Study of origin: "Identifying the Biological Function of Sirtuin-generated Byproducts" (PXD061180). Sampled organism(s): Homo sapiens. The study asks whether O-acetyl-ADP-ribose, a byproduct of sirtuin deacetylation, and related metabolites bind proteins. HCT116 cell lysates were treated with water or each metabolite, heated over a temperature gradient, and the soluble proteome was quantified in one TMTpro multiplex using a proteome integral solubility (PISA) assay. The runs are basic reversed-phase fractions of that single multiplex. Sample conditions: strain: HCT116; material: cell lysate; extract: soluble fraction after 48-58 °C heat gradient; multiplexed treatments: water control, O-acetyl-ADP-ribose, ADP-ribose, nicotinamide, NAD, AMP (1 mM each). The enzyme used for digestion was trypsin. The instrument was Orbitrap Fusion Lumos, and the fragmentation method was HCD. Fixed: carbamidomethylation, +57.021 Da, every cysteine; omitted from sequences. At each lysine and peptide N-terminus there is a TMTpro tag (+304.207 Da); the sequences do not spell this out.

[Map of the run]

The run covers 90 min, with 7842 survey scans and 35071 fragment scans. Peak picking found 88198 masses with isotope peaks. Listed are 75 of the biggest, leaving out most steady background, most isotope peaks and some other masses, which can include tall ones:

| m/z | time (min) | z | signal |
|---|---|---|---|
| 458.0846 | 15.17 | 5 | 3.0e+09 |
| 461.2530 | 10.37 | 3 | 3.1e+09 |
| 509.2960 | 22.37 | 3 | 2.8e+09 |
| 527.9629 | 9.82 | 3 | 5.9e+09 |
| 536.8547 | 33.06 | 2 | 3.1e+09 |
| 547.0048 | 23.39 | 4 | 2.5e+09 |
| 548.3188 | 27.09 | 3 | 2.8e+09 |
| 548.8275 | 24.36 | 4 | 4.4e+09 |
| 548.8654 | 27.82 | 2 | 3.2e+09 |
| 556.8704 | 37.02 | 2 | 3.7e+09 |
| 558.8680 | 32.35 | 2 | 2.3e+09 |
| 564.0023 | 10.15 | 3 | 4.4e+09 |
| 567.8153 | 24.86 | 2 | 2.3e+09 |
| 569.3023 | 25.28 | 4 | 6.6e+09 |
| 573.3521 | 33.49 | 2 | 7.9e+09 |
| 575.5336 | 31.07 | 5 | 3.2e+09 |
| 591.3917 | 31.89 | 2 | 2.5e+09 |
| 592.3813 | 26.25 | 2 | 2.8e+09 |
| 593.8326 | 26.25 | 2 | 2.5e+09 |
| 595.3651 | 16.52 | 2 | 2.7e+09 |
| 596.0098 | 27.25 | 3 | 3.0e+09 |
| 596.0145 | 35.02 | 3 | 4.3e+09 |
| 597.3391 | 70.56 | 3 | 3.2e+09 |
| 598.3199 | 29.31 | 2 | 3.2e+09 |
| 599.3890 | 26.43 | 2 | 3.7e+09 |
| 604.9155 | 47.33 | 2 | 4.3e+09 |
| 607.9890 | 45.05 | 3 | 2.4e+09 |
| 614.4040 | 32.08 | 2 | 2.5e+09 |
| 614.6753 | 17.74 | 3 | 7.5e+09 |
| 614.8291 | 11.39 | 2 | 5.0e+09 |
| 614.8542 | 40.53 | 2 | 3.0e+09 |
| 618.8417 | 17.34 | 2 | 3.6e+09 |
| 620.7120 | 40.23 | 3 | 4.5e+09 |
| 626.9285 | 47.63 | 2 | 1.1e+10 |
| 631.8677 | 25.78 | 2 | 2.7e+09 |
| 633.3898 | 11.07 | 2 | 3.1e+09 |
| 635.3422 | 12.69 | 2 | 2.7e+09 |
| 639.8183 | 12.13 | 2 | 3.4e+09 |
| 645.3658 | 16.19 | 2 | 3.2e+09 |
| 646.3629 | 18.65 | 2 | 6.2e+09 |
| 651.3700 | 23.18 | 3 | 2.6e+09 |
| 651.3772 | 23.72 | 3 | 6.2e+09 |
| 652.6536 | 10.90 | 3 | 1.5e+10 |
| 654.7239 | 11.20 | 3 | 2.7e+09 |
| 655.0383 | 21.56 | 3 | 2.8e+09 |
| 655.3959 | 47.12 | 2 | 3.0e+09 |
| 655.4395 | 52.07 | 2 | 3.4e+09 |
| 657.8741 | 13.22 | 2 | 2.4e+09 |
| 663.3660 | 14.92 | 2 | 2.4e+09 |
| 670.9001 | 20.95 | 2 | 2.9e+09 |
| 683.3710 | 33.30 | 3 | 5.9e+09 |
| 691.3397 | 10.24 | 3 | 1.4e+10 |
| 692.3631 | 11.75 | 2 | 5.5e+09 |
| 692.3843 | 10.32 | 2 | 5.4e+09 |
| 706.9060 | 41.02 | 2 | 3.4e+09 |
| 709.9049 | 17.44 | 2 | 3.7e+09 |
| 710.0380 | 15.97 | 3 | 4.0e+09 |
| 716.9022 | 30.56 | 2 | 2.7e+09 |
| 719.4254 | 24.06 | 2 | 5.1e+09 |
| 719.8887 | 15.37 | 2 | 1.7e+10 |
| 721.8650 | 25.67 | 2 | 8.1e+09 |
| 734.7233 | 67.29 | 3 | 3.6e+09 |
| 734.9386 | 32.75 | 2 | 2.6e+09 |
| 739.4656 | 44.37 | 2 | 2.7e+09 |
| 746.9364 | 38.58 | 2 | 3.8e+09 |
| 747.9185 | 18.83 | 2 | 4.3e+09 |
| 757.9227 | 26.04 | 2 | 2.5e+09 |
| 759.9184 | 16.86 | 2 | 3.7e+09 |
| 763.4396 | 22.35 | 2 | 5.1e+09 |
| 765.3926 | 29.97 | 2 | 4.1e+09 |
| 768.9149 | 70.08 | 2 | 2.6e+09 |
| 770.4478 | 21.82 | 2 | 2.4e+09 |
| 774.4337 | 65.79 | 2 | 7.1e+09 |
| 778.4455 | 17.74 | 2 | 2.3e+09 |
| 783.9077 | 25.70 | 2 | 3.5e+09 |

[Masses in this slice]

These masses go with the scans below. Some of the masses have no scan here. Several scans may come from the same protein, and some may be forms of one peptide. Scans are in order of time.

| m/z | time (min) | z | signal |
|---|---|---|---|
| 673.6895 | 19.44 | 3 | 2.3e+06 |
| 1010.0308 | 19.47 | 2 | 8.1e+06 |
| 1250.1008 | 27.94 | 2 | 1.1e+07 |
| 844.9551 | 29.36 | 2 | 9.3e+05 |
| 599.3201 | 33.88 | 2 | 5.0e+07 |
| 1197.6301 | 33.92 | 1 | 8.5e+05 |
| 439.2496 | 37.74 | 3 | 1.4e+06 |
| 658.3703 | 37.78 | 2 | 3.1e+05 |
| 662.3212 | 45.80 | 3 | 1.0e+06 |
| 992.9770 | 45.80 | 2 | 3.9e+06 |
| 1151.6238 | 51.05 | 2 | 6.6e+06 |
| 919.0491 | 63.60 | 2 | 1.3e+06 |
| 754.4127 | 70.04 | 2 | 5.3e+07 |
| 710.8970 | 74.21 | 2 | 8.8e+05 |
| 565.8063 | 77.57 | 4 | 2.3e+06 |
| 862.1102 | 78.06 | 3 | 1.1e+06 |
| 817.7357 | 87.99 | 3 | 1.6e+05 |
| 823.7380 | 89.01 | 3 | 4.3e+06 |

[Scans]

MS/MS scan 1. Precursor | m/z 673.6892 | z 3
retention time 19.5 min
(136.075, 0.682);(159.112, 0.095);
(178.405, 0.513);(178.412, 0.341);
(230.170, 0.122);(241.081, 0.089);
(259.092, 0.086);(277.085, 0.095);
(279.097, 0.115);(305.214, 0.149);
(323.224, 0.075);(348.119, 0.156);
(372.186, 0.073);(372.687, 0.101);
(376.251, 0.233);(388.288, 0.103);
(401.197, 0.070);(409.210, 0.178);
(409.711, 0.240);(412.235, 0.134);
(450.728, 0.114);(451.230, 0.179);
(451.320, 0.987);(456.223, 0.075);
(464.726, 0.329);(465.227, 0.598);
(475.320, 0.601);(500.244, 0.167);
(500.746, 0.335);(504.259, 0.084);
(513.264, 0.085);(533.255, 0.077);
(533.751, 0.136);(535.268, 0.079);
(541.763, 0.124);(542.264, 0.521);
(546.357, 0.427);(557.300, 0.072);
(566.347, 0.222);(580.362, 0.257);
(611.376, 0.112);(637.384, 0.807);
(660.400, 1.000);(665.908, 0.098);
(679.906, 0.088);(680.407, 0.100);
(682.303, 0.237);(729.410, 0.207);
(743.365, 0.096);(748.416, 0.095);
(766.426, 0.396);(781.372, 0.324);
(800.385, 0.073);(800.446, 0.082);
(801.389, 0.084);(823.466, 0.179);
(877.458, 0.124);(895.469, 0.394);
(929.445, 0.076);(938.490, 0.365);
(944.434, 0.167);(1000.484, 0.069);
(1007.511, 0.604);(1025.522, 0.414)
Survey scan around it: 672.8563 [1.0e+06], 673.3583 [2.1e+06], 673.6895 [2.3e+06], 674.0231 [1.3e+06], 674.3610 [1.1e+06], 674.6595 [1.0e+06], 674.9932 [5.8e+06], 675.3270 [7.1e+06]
Ion assignments:
451.320 → y1
580.362 → y2
637.384 → y3
766.426 → y4
895.469 → y5
376.251 → b1
475.320 → b2
546.357 → b3
660.400 → b4
823.466 → b5
938.490 → b6
1025.522 → b7
748.416 → y4-H2O
877.458 → y5-H2O
1007.511 → b7-H2O
241.081 → EE-H2O internal
259.092 → EE internal
279.097 → YD internal
136.075 → Y immonium
305.214 → whole tag
Best hit: AVANYDSVEEGEK, 0.99
From: Peroxisomal multifunctional enzyme type 2 (HSD17B4, P51659)

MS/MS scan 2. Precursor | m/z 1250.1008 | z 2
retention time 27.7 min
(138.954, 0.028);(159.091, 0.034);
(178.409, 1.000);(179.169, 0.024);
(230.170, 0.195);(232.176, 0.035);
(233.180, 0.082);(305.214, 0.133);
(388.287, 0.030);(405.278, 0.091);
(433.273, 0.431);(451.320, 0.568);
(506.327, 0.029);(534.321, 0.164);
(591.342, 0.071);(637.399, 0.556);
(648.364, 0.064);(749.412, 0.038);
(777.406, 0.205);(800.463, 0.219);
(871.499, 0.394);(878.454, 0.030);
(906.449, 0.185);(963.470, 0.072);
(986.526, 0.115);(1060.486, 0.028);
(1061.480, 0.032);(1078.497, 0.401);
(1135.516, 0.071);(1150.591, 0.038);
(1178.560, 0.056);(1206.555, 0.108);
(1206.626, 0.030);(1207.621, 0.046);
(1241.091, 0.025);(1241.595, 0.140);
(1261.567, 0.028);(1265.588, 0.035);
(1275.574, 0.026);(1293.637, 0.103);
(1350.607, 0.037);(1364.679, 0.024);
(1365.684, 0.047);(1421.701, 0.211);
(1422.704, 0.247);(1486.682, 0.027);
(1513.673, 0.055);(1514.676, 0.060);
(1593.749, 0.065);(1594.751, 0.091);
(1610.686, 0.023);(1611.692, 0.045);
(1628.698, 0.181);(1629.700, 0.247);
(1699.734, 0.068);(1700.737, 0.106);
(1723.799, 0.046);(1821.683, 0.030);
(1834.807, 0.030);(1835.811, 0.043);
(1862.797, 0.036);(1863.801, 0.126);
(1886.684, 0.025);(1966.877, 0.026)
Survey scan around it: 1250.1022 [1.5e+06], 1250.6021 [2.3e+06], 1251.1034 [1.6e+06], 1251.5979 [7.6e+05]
Ion assignments:
451.320 → y1
637.399 → y2
800.463 → y3
871.499 → y4
986.526 → y5
1293.637 → y8
1364.679 → y9
1421.701 → y10
1593.749 → y12
433.273 → b1
534.321 → b2
591.342 → b3
648.364 → b4
777.406 → b5
906.449 → b6
963.470 → b7
1078.497 → b8
1135.516 → b9
1206.555 → b10
1350.607 → b12
1513.673 → b13
1628.698 → b14
1699.734 → b15
1862.797 → b16
1834.807 → y14-NH3
1060.486 → b8-H2O
1275.574 → b11-H2O
1610.686 → b14-H2O
405.278 → a1
506.327 → a2
749.412 → a5
878.454 → a6
1178.560 → a10
1241.091 → precursor-H2O++
1241.595 → precursor-NH3++
159.091 → W immonium
305.214 → whole tag
1061.480 → b8-H2O iso1
1422.704 → y10 iso1
1514.676 → b13 iso1
1594.751 → y12 iso1
1629.700 → b14 iso1
1700.737 → b15 iso1
1835.811 → y14-NH3 iso1
Best hit: QTGGEEGDGASGYDAYWK, 0.99
From: Zinc finger protein 330 (ZNF330, Q9Y3S2)

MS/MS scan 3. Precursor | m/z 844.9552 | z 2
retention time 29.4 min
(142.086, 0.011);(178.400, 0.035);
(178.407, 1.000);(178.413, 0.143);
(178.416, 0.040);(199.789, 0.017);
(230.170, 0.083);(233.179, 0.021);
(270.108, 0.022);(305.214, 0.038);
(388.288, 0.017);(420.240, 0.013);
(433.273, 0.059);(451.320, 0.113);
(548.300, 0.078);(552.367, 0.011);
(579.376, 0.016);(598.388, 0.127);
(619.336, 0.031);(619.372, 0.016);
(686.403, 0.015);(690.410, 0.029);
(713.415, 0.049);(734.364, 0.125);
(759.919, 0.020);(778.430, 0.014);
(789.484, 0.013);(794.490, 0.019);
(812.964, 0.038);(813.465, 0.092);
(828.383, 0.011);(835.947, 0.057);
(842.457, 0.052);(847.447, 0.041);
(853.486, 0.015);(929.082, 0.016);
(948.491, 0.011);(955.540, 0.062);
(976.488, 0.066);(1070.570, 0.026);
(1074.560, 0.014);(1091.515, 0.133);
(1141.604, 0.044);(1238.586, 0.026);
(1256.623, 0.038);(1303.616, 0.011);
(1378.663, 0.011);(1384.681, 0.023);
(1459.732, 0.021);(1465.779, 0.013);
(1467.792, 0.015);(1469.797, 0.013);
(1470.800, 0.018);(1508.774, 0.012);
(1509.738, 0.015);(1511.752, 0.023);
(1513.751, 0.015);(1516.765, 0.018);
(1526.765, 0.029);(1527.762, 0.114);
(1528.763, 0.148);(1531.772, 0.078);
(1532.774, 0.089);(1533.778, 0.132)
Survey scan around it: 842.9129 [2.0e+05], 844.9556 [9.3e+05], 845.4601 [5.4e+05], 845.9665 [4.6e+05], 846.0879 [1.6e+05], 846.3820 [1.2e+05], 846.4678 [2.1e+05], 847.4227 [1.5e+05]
Ion assignments:
451.320 → y1
598.388 → y2
713.415 → y3
842.457 → y4
955.540 → y5
1070.570 → y6
1141.604 → y7
1256.623 → y8
433.273 → b1
548.300 → b2
619.336 → b3
734.364 → b4
847.447 → b5
976.488 → b6
1091.515 → b7
1238.586 → b8
948.491 → a6
835.947 → precursor-H2O++
305.214 → whole tag
Best hit: QDADIEDFK, 0.99
From: Endoplasmic reticulum chaperone BiP (HSPA5, P11021)

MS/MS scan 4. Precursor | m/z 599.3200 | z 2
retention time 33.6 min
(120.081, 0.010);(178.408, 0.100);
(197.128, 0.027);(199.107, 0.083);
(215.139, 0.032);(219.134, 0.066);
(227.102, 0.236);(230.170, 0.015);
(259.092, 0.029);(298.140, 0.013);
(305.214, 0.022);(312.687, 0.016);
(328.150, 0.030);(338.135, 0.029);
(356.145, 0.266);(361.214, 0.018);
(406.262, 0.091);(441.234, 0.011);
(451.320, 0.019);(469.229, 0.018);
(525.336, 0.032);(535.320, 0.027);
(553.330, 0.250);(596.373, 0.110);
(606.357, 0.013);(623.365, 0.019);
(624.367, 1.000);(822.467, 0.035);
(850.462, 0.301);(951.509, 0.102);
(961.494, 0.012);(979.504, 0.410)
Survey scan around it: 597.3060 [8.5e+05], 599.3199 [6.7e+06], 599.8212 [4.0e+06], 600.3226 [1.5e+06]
Ion assignments:
219.134 → y2
406.262 → b1
553.330 → b2
624.367 → b3
850.462 → b5
979.504 → b6
535.320 → b2-H2O
606.357 → b3-H2O
961.494 → b6-H2O
525.336 → a2
596.373 → a3
822.467 → a5
951.509 → a6
199.107 → PE-CO internal
227.102 → PE internal
259.092 → EE internal
298.140 → APE internal
338.135 → PEE-H2O internal
356.145 → PEE internal
469.229 → PEEI internal
120.081 → F immonium
305.214 → whole tag
Best hit: TFAPEEIS, 0.98
From: Endoplasmic reticulum chaperone BiP (HSPA5, P11021)

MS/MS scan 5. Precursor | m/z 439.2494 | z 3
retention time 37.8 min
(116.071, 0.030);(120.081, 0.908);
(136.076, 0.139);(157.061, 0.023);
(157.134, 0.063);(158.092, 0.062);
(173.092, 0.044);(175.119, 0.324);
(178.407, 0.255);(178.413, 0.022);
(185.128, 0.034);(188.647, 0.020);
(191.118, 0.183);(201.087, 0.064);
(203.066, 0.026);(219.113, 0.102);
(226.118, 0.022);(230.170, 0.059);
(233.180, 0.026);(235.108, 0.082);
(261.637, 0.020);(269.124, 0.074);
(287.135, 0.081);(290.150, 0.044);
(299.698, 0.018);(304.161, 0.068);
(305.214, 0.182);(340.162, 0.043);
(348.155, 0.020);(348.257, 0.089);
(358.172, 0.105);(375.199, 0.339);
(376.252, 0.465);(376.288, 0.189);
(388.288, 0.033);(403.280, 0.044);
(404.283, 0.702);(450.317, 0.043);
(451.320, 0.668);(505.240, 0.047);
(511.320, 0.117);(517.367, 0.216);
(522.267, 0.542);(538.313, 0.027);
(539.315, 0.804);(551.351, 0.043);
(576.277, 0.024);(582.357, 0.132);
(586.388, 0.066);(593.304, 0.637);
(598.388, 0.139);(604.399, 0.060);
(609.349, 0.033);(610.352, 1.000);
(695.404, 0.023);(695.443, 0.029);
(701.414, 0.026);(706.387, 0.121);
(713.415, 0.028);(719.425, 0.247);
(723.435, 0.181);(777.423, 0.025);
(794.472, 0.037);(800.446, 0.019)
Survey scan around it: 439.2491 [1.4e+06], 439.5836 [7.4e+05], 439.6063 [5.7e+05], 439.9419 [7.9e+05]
Ion assignments:
175.119 → y1
304.161 → y2
375.199 → y3
522.267 → y4
261.637 → y4++
593.304 → y5
706.387 → y6
777.423 → y7
376.252 → b1
539.315 → b2
610.352 → b3
723.435 → b4
794.472 → b5
158.092 → y1-NH3
287.135 → y2-NH3
358.172 → y3-NH3
505.240 → y4-NH3
576.277 → y5-NH3
348.257 → a1
511.320 → a2
582.357 → a3
695.443 → a4
157.134 → AL-CO internal
173.092 → AE-CO internal
185.128 → AL internal
191.118 → AF-CO internal
201.087 → AE internal
219.113 → AF internal
235.108 → YA internal
290.150 → AFA internal
348.155 → FAE internal
120.081 → F immonium
136.076 → Y immonium
305.214 → whole tag
Best hit: AYALAFAER, 0.99
From: Peroxisomal multifunctional enzyme type 2 (HSD17B4, P51659)

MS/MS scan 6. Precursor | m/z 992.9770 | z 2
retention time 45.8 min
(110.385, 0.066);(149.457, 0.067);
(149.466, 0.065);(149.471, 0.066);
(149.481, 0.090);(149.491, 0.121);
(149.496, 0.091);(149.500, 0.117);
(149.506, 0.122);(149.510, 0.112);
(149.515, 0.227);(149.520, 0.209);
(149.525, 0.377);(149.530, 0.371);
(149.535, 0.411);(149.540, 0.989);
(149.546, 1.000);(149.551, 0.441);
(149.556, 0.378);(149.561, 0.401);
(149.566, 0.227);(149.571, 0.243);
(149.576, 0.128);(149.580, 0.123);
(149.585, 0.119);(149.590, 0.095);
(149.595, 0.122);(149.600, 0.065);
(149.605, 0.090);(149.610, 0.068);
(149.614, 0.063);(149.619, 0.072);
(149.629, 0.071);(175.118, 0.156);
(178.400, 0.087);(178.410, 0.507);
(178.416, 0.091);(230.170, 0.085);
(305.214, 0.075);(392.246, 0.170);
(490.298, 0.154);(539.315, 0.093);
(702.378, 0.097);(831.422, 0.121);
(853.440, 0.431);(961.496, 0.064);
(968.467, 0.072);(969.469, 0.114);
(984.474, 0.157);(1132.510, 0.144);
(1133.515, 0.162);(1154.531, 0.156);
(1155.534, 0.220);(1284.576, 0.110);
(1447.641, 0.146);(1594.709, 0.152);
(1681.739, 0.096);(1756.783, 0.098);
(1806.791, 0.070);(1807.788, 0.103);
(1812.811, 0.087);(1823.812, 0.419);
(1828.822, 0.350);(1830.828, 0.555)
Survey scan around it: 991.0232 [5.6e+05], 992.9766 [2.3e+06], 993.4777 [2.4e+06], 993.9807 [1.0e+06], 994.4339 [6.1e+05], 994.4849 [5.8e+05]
Ion assignments:
175.118 → y1
490.298 → y4
853.440 → y7
968.467 → y8
1154.531 → y10
392.246 → b1
539.315 → b2
702.378 → b3
831.422 → b4
1132.510 → b7
305.214 → whole tag
1133.515 → b7 iso1
1155.534 → y10 iso1
Best hit: SFYEGEDFSETLTR, 0.90
From: Endoplasmic reticulum chaperone BiP (HSPA5, P11021)

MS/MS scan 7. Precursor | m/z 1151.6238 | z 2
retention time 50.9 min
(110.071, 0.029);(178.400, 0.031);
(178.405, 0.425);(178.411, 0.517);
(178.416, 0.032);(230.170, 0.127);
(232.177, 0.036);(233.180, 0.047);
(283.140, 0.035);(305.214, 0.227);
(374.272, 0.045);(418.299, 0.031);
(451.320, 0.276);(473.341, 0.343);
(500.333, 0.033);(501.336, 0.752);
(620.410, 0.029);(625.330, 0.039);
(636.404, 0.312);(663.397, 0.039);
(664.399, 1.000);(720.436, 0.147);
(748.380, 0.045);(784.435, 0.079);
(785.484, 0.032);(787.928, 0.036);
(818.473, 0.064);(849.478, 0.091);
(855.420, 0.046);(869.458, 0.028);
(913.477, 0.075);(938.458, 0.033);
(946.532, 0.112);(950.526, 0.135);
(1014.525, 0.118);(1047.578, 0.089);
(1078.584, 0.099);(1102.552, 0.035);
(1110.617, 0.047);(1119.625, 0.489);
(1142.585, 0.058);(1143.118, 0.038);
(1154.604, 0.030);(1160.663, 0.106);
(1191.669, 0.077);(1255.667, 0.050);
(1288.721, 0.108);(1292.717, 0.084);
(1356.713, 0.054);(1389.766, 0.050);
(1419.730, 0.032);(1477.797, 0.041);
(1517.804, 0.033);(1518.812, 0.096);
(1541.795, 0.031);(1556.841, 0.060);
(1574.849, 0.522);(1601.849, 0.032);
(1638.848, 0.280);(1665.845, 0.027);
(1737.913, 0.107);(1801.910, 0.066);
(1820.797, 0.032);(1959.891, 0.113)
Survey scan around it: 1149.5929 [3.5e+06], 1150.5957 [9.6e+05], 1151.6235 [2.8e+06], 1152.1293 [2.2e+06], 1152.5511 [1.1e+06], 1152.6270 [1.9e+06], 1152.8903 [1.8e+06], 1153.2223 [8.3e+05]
Ion assignments:
451.320 → y1
784.435 → y3
913.477 → y4
1014.525 → y5
1142.585 → y6
1255.667 → y7
1356.713 → y8
1541.795 → y10
1638.848 → y11
1801.910 → y12
501.336 → b2
664.399 → b3
818.473 → b5
946.532 → b6
1047.578 → b7
1160.663 → b8
1288.721 → b9
1389.766 → b10
1518.812 → b11
1665.845 → b12
720.436 → y3-CH4SO
849.478 → y4-CH4SO
950.526 → y5-CH4SO
1078.584 → y6-CH4SO
1191.669 → y7-CH4SO
1292.717 → y8-CH4SO
1477.797 → y10-CH4SO
1574.849 → y11-CH4SO
1737.913 → y12-CH4SO
1601.849 → b12-CH4SO
374.272 → a1
473.341 → a2
636.404 → a3
1119.625 → precursor-CH4SO++
1143.118 → precursor-NH3++
283.140 → PGQ internal
625.330 → PGQTLQ internal
305.214 → whole tag
Best hit: PVYPGQTLQTEM[Oxidation]WK, 0.99
From: Peroxisomal multifunctional enzyme type 2 (HSD17B4, P51659)

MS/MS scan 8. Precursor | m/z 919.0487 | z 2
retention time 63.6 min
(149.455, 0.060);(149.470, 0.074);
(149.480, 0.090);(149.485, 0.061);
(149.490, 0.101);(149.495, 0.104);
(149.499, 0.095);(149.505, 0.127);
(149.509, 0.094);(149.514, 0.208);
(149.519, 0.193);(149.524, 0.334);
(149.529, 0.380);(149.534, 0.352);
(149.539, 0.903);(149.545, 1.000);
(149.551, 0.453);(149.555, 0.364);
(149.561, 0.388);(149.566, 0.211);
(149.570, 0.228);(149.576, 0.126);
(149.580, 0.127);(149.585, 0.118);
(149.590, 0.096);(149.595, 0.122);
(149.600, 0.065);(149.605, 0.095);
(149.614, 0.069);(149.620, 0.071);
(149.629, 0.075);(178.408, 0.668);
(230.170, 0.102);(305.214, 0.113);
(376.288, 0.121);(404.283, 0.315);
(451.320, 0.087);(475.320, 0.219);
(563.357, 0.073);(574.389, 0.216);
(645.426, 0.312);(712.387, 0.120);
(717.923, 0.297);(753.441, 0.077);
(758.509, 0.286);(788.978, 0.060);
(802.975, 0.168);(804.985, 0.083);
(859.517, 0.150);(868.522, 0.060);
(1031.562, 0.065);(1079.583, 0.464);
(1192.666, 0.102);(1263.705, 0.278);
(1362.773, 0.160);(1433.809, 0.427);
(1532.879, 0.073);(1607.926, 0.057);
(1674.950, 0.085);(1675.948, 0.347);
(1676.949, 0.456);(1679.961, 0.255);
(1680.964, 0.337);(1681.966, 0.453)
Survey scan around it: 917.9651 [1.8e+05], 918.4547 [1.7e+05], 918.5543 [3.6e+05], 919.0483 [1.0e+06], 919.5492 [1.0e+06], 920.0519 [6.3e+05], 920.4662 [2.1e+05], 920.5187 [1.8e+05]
Ion assignments:
712.387 → y7
1079.583 → y10
1192.666 → y11
1263.705 → y12
1362.773 → y13
1433.809 → y14
404.283 → b1
475.320 → b2
574.389 → b3
645.426 → b4
758.509 → b5
563.357 → b8++
717.923 → b11++
753.441 → b12++
802.975 → b13++
859.517 → b14++
376.288 → a1
305.214 → whole tag
Best hit: VAVAIPNRPPDAVLT, 0.99
From: Peroxisomal multifunctional enzyme type 2 (HSD17B4, P51659)

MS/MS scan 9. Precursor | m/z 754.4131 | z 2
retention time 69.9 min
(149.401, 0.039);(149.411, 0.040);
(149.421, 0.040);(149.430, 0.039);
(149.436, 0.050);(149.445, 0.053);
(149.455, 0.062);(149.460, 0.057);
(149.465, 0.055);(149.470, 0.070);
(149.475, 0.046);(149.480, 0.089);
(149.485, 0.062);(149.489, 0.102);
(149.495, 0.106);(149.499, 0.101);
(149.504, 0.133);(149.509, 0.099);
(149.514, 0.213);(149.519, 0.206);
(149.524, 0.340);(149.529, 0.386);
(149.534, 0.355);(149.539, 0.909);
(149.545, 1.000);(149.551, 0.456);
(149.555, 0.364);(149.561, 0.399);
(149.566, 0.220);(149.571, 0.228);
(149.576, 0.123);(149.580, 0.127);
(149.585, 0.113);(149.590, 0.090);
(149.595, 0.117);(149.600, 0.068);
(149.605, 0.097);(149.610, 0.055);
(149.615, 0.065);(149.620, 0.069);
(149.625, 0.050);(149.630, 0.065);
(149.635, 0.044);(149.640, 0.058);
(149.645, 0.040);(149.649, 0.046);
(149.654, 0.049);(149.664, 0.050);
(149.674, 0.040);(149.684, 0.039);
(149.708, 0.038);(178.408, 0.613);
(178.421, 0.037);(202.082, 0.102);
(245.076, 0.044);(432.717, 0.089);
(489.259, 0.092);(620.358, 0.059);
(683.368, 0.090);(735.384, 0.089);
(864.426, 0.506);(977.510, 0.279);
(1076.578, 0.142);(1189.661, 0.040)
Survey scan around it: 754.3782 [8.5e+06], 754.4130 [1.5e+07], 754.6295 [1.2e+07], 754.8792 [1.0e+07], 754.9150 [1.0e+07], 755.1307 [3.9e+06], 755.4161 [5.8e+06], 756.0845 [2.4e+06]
Ion assignments:
620.358 → b3
735.384 → b4
864.426 → b5
977.510 → b6
1076.578 → b7
1189.661 → b8
202.082 → y3-H2O
489.259 → b2-H2O
Best hit: SDIDEIVLVGGS, 0.75; else anything else, 0.25
From: Endoplasmic reticulum chaperone BiP (HSPA5, P11021), if the peptide is right

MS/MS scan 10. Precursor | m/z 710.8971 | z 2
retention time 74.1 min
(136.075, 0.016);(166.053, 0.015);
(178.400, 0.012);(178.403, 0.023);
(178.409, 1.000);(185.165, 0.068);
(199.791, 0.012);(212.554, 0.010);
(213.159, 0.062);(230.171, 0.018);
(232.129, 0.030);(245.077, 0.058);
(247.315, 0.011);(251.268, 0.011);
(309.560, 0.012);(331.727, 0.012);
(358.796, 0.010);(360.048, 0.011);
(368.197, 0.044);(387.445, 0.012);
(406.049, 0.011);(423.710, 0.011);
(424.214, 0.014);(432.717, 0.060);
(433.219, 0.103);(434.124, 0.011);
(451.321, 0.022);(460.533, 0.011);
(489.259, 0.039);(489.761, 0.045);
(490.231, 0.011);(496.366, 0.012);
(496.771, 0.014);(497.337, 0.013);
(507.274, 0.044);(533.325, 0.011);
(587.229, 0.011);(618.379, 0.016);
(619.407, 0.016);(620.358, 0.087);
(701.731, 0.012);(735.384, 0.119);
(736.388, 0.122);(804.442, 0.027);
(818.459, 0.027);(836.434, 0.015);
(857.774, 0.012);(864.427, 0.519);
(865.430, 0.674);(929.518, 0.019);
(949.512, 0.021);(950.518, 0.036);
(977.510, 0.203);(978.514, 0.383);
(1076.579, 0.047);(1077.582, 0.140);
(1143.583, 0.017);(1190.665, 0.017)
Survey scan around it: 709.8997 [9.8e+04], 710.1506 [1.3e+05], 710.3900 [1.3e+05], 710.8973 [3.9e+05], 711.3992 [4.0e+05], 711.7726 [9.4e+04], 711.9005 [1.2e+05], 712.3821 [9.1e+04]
Ion assignments:
232.129 → y3
507.274 → b2
620.358 → b3
735.384 → b4
864.427 → b5
977.510 → b6
1076.579 → b7
489.259 → b2-H2O
836.434 → a5
949.512 → a6
Best hit: SDIDEIVLVGG, 0.99
From: Endoplasmic reticulum chaperone BiP (HSPA5, P11021)

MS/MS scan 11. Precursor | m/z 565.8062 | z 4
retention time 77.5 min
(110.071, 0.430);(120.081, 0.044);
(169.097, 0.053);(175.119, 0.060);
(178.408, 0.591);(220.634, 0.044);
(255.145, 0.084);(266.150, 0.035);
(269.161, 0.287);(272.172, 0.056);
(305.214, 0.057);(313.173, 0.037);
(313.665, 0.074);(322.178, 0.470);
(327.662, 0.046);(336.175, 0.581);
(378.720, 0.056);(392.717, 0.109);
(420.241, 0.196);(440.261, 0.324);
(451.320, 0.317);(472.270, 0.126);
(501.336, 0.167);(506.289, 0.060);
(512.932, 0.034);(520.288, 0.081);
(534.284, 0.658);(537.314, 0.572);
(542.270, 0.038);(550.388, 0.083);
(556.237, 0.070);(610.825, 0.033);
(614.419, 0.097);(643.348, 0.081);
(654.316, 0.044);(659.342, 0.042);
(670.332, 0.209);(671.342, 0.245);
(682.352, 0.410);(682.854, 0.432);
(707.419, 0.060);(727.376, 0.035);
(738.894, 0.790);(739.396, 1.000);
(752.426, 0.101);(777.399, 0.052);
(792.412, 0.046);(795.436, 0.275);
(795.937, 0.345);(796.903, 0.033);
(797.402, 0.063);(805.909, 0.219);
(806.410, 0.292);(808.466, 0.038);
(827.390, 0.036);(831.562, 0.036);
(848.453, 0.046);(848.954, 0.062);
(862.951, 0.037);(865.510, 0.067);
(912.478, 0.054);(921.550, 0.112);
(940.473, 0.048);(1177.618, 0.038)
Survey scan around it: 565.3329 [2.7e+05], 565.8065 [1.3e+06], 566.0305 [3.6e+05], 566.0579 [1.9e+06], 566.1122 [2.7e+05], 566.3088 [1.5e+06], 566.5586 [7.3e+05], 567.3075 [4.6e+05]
Ion assignments:
175.119 → y1
272.172 → y2
440.261 → y4
220.634 → y4++
537.314 → y5
269.161 → y5++
707.419 → y7
808.466 → y8
921.550 → y9
682.352 → y13++
738.894 → y14++
795.436 → y15++
420.241 → b1
534.284 → b2
671.342 → b3
336.175 → b3++
392.717 → b4++
670.332 → b9++
777.399 → b11++
805.909 → b12++
255.145 → y2-NH3
520.288 → y5-NH3
912.478 → y17-NH3++
654.316 → b3-NH3
327.662 → b3-NH3++
796.903 → b12-H2O++
797.402 → b12-NH3++
506.289 → a2
643.348 → a3
169.097 → PA internal
266.150 → PPA internal
110.071 → H immonium
120.081 → F immonium
305.214 → whole tag
682.854 → y13++ iso1
739.396 → y14++ iso1
795.937 → y15++ iso1
806.410 → b12++ iso1
Best hit: DNHLLGTFDLTGIPPAPR with a sodium ion in place of a proton (+21.982 Da); the site is not settled, 0.90
From: Endoplasmic reticulum chaperone BiP (HSPA5, P11021)

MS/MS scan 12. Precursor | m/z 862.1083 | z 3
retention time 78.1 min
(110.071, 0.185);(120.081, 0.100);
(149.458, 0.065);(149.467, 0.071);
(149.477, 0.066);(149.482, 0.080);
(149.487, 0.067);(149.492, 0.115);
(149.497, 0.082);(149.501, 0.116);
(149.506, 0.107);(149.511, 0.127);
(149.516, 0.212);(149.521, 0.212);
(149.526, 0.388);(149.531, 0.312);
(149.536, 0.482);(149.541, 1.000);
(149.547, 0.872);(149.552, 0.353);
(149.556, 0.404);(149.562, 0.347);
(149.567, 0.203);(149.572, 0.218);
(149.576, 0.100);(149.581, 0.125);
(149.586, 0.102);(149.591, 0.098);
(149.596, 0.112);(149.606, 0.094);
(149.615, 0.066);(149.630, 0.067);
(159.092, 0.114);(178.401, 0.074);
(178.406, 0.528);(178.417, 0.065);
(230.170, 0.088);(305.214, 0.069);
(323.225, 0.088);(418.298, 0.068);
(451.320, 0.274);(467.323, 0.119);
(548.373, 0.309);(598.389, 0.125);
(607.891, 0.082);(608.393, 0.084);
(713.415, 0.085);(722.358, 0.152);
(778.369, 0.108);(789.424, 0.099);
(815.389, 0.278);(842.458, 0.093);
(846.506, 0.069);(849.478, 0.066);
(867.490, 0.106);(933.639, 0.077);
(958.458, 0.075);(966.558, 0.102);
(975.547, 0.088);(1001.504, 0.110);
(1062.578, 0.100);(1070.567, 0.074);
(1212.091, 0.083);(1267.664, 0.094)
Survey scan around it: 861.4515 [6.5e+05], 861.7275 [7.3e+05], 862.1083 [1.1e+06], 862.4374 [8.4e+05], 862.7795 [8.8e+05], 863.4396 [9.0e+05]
Against scan 3, the neutral mass is about 895.41 Da heavier. Shared peaks include scan 3's y1, y2, y3, y4 and y6.
Ion assignments:
451.320 → y1
598.389 → y2
713.415 → y3
842.458 → y4
1070.567 → y6
418.298 → b1
846.506 → b4
975.547 → b5
1062.578 → b6
722.358 → b9++
815.389 → b11++
110.071 → H immonium
120.081 → F immonium
159.092 → W immonium
305.214 → whole tag
Best hit: IEWLESHQ[Deamidated]DADIEDFK, 0.95
From: Endoplasmic reticulum chaperone BiP (HSPA5, P11021)

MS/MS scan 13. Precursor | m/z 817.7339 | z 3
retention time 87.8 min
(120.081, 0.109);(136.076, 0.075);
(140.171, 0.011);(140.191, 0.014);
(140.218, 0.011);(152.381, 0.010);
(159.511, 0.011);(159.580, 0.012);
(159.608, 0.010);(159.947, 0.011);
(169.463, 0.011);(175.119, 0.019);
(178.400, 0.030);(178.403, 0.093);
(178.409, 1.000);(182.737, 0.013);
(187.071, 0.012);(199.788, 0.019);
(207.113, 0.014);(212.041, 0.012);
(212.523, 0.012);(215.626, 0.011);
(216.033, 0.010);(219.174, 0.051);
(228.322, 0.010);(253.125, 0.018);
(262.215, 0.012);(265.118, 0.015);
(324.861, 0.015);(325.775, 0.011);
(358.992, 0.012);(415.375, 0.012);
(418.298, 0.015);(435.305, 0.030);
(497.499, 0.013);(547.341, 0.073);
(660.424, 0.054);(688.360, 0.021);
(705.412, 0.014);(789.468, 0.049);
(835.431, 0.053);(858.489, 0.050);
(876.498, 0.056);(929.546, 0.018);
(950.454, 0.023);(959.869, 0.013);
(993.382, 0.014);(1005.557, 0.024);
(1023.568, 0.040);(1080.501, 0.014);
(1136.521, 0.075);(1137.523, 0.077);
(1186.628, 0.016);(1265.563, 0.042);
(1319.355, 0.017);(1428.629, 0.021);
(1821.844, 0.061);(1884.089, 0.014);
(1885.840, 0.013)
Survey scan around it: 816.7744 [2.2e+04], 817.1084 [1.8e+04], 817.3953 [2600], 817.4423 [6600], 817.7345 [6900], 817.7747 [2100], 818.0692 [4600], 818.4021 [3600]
Ion assignments:
175.119 → y1
688.360 → y6
835.431 → y7
950.454 → y8
1136.521 → y10
1265.563 → y11
1428.629 → y12
418.298 → b1
547.341 → b2
660.424 → b3
789.468 → b4
876.498 → b5
1023.568 → b6
1186.628 → b7
858.489 → b5-H2O
1005.557 → b6-H2O
120.081 → F immonium
136.076 → Y immonium
1137.523 → y10 iso1
Best hit: IEIESFYEGEDFSET[Dehydrated]LTR, 0.30; else IEIESFYEGEDFSETLT[Dehydrated]R, 0.30; else IEIESFYEGEDFS[Dehydrated]ETLTR, 0.15; else IEIESFYEGEDFSE[Dehydrated]TLTR, 0.15
From: Endoplasmic reticulum chaperone BiP (HSPA5, P11021)

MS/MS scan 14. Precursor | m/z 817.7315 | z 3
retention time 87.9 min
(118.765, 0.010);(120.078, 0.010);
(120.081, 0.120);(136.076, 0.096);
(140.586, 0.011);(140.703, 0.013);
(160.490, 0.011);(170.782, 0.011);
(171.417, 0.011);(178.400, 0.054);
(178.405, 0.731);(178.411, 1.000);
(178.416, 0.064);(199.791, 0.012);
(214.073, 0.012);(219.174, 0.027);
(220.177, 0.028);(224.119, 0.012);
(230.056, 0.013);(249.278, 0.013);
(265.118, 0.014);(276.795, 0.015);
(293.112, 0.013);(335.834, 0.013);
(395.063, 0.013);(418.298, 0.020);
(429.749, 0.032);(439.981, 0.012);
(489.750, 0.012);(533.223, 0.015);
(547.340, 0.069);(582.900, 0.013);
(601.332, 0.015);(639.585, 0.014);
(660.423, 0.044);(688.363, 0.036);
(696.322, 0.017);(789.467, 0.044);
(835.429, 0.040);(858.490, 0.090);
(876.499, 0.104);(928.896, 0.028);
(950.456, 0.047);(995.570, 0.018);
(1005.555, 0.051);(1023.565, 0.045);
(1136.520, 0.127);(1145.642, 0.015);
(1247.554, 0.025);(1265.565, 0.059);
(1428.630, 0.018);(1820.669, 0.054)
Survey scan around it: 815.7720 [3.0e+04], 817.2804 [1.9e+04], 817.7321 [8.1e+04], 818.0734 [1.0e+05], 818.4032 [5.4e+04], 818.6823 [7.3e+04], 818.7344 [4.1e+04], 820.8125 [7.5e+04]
Ion assignments:
601.332 → y5
688.363 → y6
835.429 → y7
950.456 → y8
1136.520 → y10
1265.565 → y11
1428.630 → y12
418.298 → b1
547.340 → b2
660.423 → b3
789.467 → b4
876.499 → b5
1023.565 → b6
1247.554 → y11-H2O
858.490 → b5-H2O
1005.555 → b6-H2O
995.570 → a6
120.081 → F immonium
136.076 → Y immonium
Best hit: IEIESFYEGEDFSET[Dehydrated]LTR, 0.35; else IEIESFYEGEDFSETLT[Dehydrated]R, 0.35; else IEIESFYEGEDFSE[Dehydrated]TLTR, 0.15; else IEIESFYEGEDFS[Dehydrated]ETLTR, 0.05
From: Endoplasmic reticulum chaperone BiP (HSPA5, P11021)

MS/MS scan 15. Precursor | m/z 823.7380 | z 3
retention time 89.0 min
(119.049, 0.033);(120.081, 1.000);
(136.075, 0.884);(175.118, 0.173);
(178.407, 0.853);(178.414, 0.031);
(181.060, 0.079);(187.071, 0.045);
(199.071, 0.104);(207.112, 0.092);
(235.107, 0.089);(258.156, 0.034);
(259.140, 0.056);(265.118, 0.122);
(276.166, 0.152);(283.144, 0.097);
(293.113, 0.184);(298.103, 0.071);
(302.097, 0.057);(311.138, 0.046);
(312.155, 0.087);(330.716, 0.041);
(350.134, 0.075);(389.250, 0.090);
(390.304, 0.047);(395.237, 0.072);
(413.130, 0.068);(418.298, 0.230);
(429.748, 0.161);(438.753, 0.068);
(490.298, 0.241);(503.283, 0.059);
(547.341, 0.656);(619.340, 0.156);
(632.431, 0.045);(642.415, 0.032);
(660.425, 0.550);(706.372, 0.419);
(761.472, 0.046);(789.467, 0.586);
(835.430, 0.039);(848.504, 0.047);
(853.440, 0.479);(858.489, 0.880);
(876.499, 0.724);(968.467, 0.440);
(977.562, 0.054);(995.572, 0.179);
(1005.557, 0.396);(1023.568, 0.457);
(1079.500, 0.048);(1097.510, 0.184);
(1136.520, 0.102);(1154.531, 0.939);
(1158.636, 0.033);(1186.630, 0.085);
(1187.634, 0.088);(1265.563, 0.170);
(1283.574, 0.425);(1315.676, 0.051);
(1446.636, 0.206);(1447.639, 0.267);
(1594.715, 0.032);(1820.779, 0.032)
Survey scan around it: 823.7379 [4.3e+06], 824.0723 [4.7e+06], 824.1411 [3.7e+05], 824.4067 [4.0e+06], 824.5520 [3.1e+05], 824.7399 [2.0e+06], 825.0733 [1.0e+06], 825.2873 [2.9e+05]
Against scan 6, this peptide measures about 484.25 Da heavier. Shared peaks include scan 6's y1, y4, y7, y8 and y10. Shifted by that mass: that scan's b1 to 876.499 (b5 here), b2 to 1023.568 (b6 here), b3 to 1186.630 (b7 here), b4 to 1315.676 (b8 here).
Ion assignments:
175.118 → y1
276.166 → y2
389.250 → y3
490.298 → y4
619.340 → y5
706.372 → y6
853.440 → y7
968.467 → y8
1097.510 → y9
1154.531 → y10
1283.574 → y11
1446.636 → y12
418.298 → b1
547.341 → b2
660.425 → b3
789.467 → b4
876.499 → b5
1023.568 → b6
1186.630 → b7
1315.676 → b8
258.156 → y2-H2O
259.140 → y2-NH3
835.430 → y7-H2O
1079.500 → y9-H2O
1136.520 → y10-H2O
1265.563 → y11-H2O
642.415 → b3-H2O
858.489 → b5-H2O
1005.557 → b6-H2O
390.304 → a1
632.431 → a3
761.472 → a4
848.504 → a5
995.572 → a6
1158.636 → a7
187.071 → EG internal
207.112 → SF-CO internal
235.107 → SF internal
265.118 → YE-CO internal
283.144 → FY-CO internal
293.113 → YE internal
302.097 → GED internal
311.138 → FY internal
350.134 → YEG internal
120.081 → F immonium
136.075 → Y immonium
1187.634 → b7 iso1
1447.639 → y12 iso1
Best hit: IEIESFYEGEDFSETLTR, 0.99
From: Endoplasmic reticulum chaperone BiP (HSPA5, P11021)

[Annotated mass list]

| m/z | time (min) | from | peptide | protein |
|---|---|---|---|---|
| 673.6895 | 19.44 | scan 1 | AVANYDSVEEGEK | HSD17B4 |
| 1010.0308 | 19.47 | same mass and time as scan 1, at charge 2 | AVANYDSVEEGEK | HSD17B4 |
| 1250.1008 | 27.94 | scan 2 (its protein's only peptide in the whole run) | QTGGEEGDGASGYDAYWK | ZNF330 (rests on one peptide) |
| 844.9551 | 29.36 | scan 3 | QDADIEDFK | HSPA5 |
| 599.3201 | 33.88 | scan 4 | TFAPEEIS | HSPA5 |
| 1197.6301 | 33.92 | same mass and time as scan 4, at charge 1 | TFAPEEIS | HSPA5 |
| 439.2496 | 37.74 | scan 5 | AYALAFAER | HSD17B4 |
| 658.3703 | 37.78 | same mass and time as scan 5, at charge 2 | AYALAFAER | HSD17B4 |
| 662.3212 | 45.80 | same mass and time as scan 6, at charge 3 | SFYEGEDFSETLTR | HSPA5 |
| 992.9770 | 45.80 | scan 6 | SFYEGEDFSETLTR | HSPA5 |
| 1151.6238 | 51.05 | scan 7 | PVYPGQTLQTEM[Oxidation]WK | HSD17B4 |
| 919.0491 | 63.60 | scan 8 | VAVAIPNRPPDAVLT | HSD17B4 |
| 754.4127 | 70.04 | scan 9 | SDIDEIVLVGGS (uncertain) | HSPA5, if the peptide is right |
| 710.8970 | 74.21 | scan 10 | SDIDEIVLVGG | HSPA5 |
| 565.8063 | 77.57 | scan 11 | DNHLLGTFDLTGIPPAPR with a sodium ion in place of a proton (+21.982 Da) (unlocalised) | HSPA5 |
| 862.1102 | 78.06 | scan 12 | IEWLESHQ[Deamidated]DADIEDFK | HSPA5 |
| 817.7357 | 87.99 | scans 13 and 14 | IEIESFYEGEDFSET[Dehydrated]LTR (site uncertain) | HSPA5 |
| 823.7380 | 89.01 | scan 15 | IEIESFYEGEDFSETLTR | HSPA5 |

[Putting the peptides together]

- Scans 1, 5, 7 and 8: 4 peptides of Peroxisomal multifunctional enzyme type 2 (HSD17B4, P51659). These scans cover residues 24-32, 69-81, 480-494 and 566-579 of its 736 residues.
- Scans 3, 4, 6, 10, 11, 12, 13, 14 and 15: 7 peptides of Endoplasmic reticulum chaperone BiP (HSPA5, P11021). These scans cover residues 139-146, 307-324, 354-364, 475-492 and 602-617 of its 654 residues. Scan 9 may belong here too.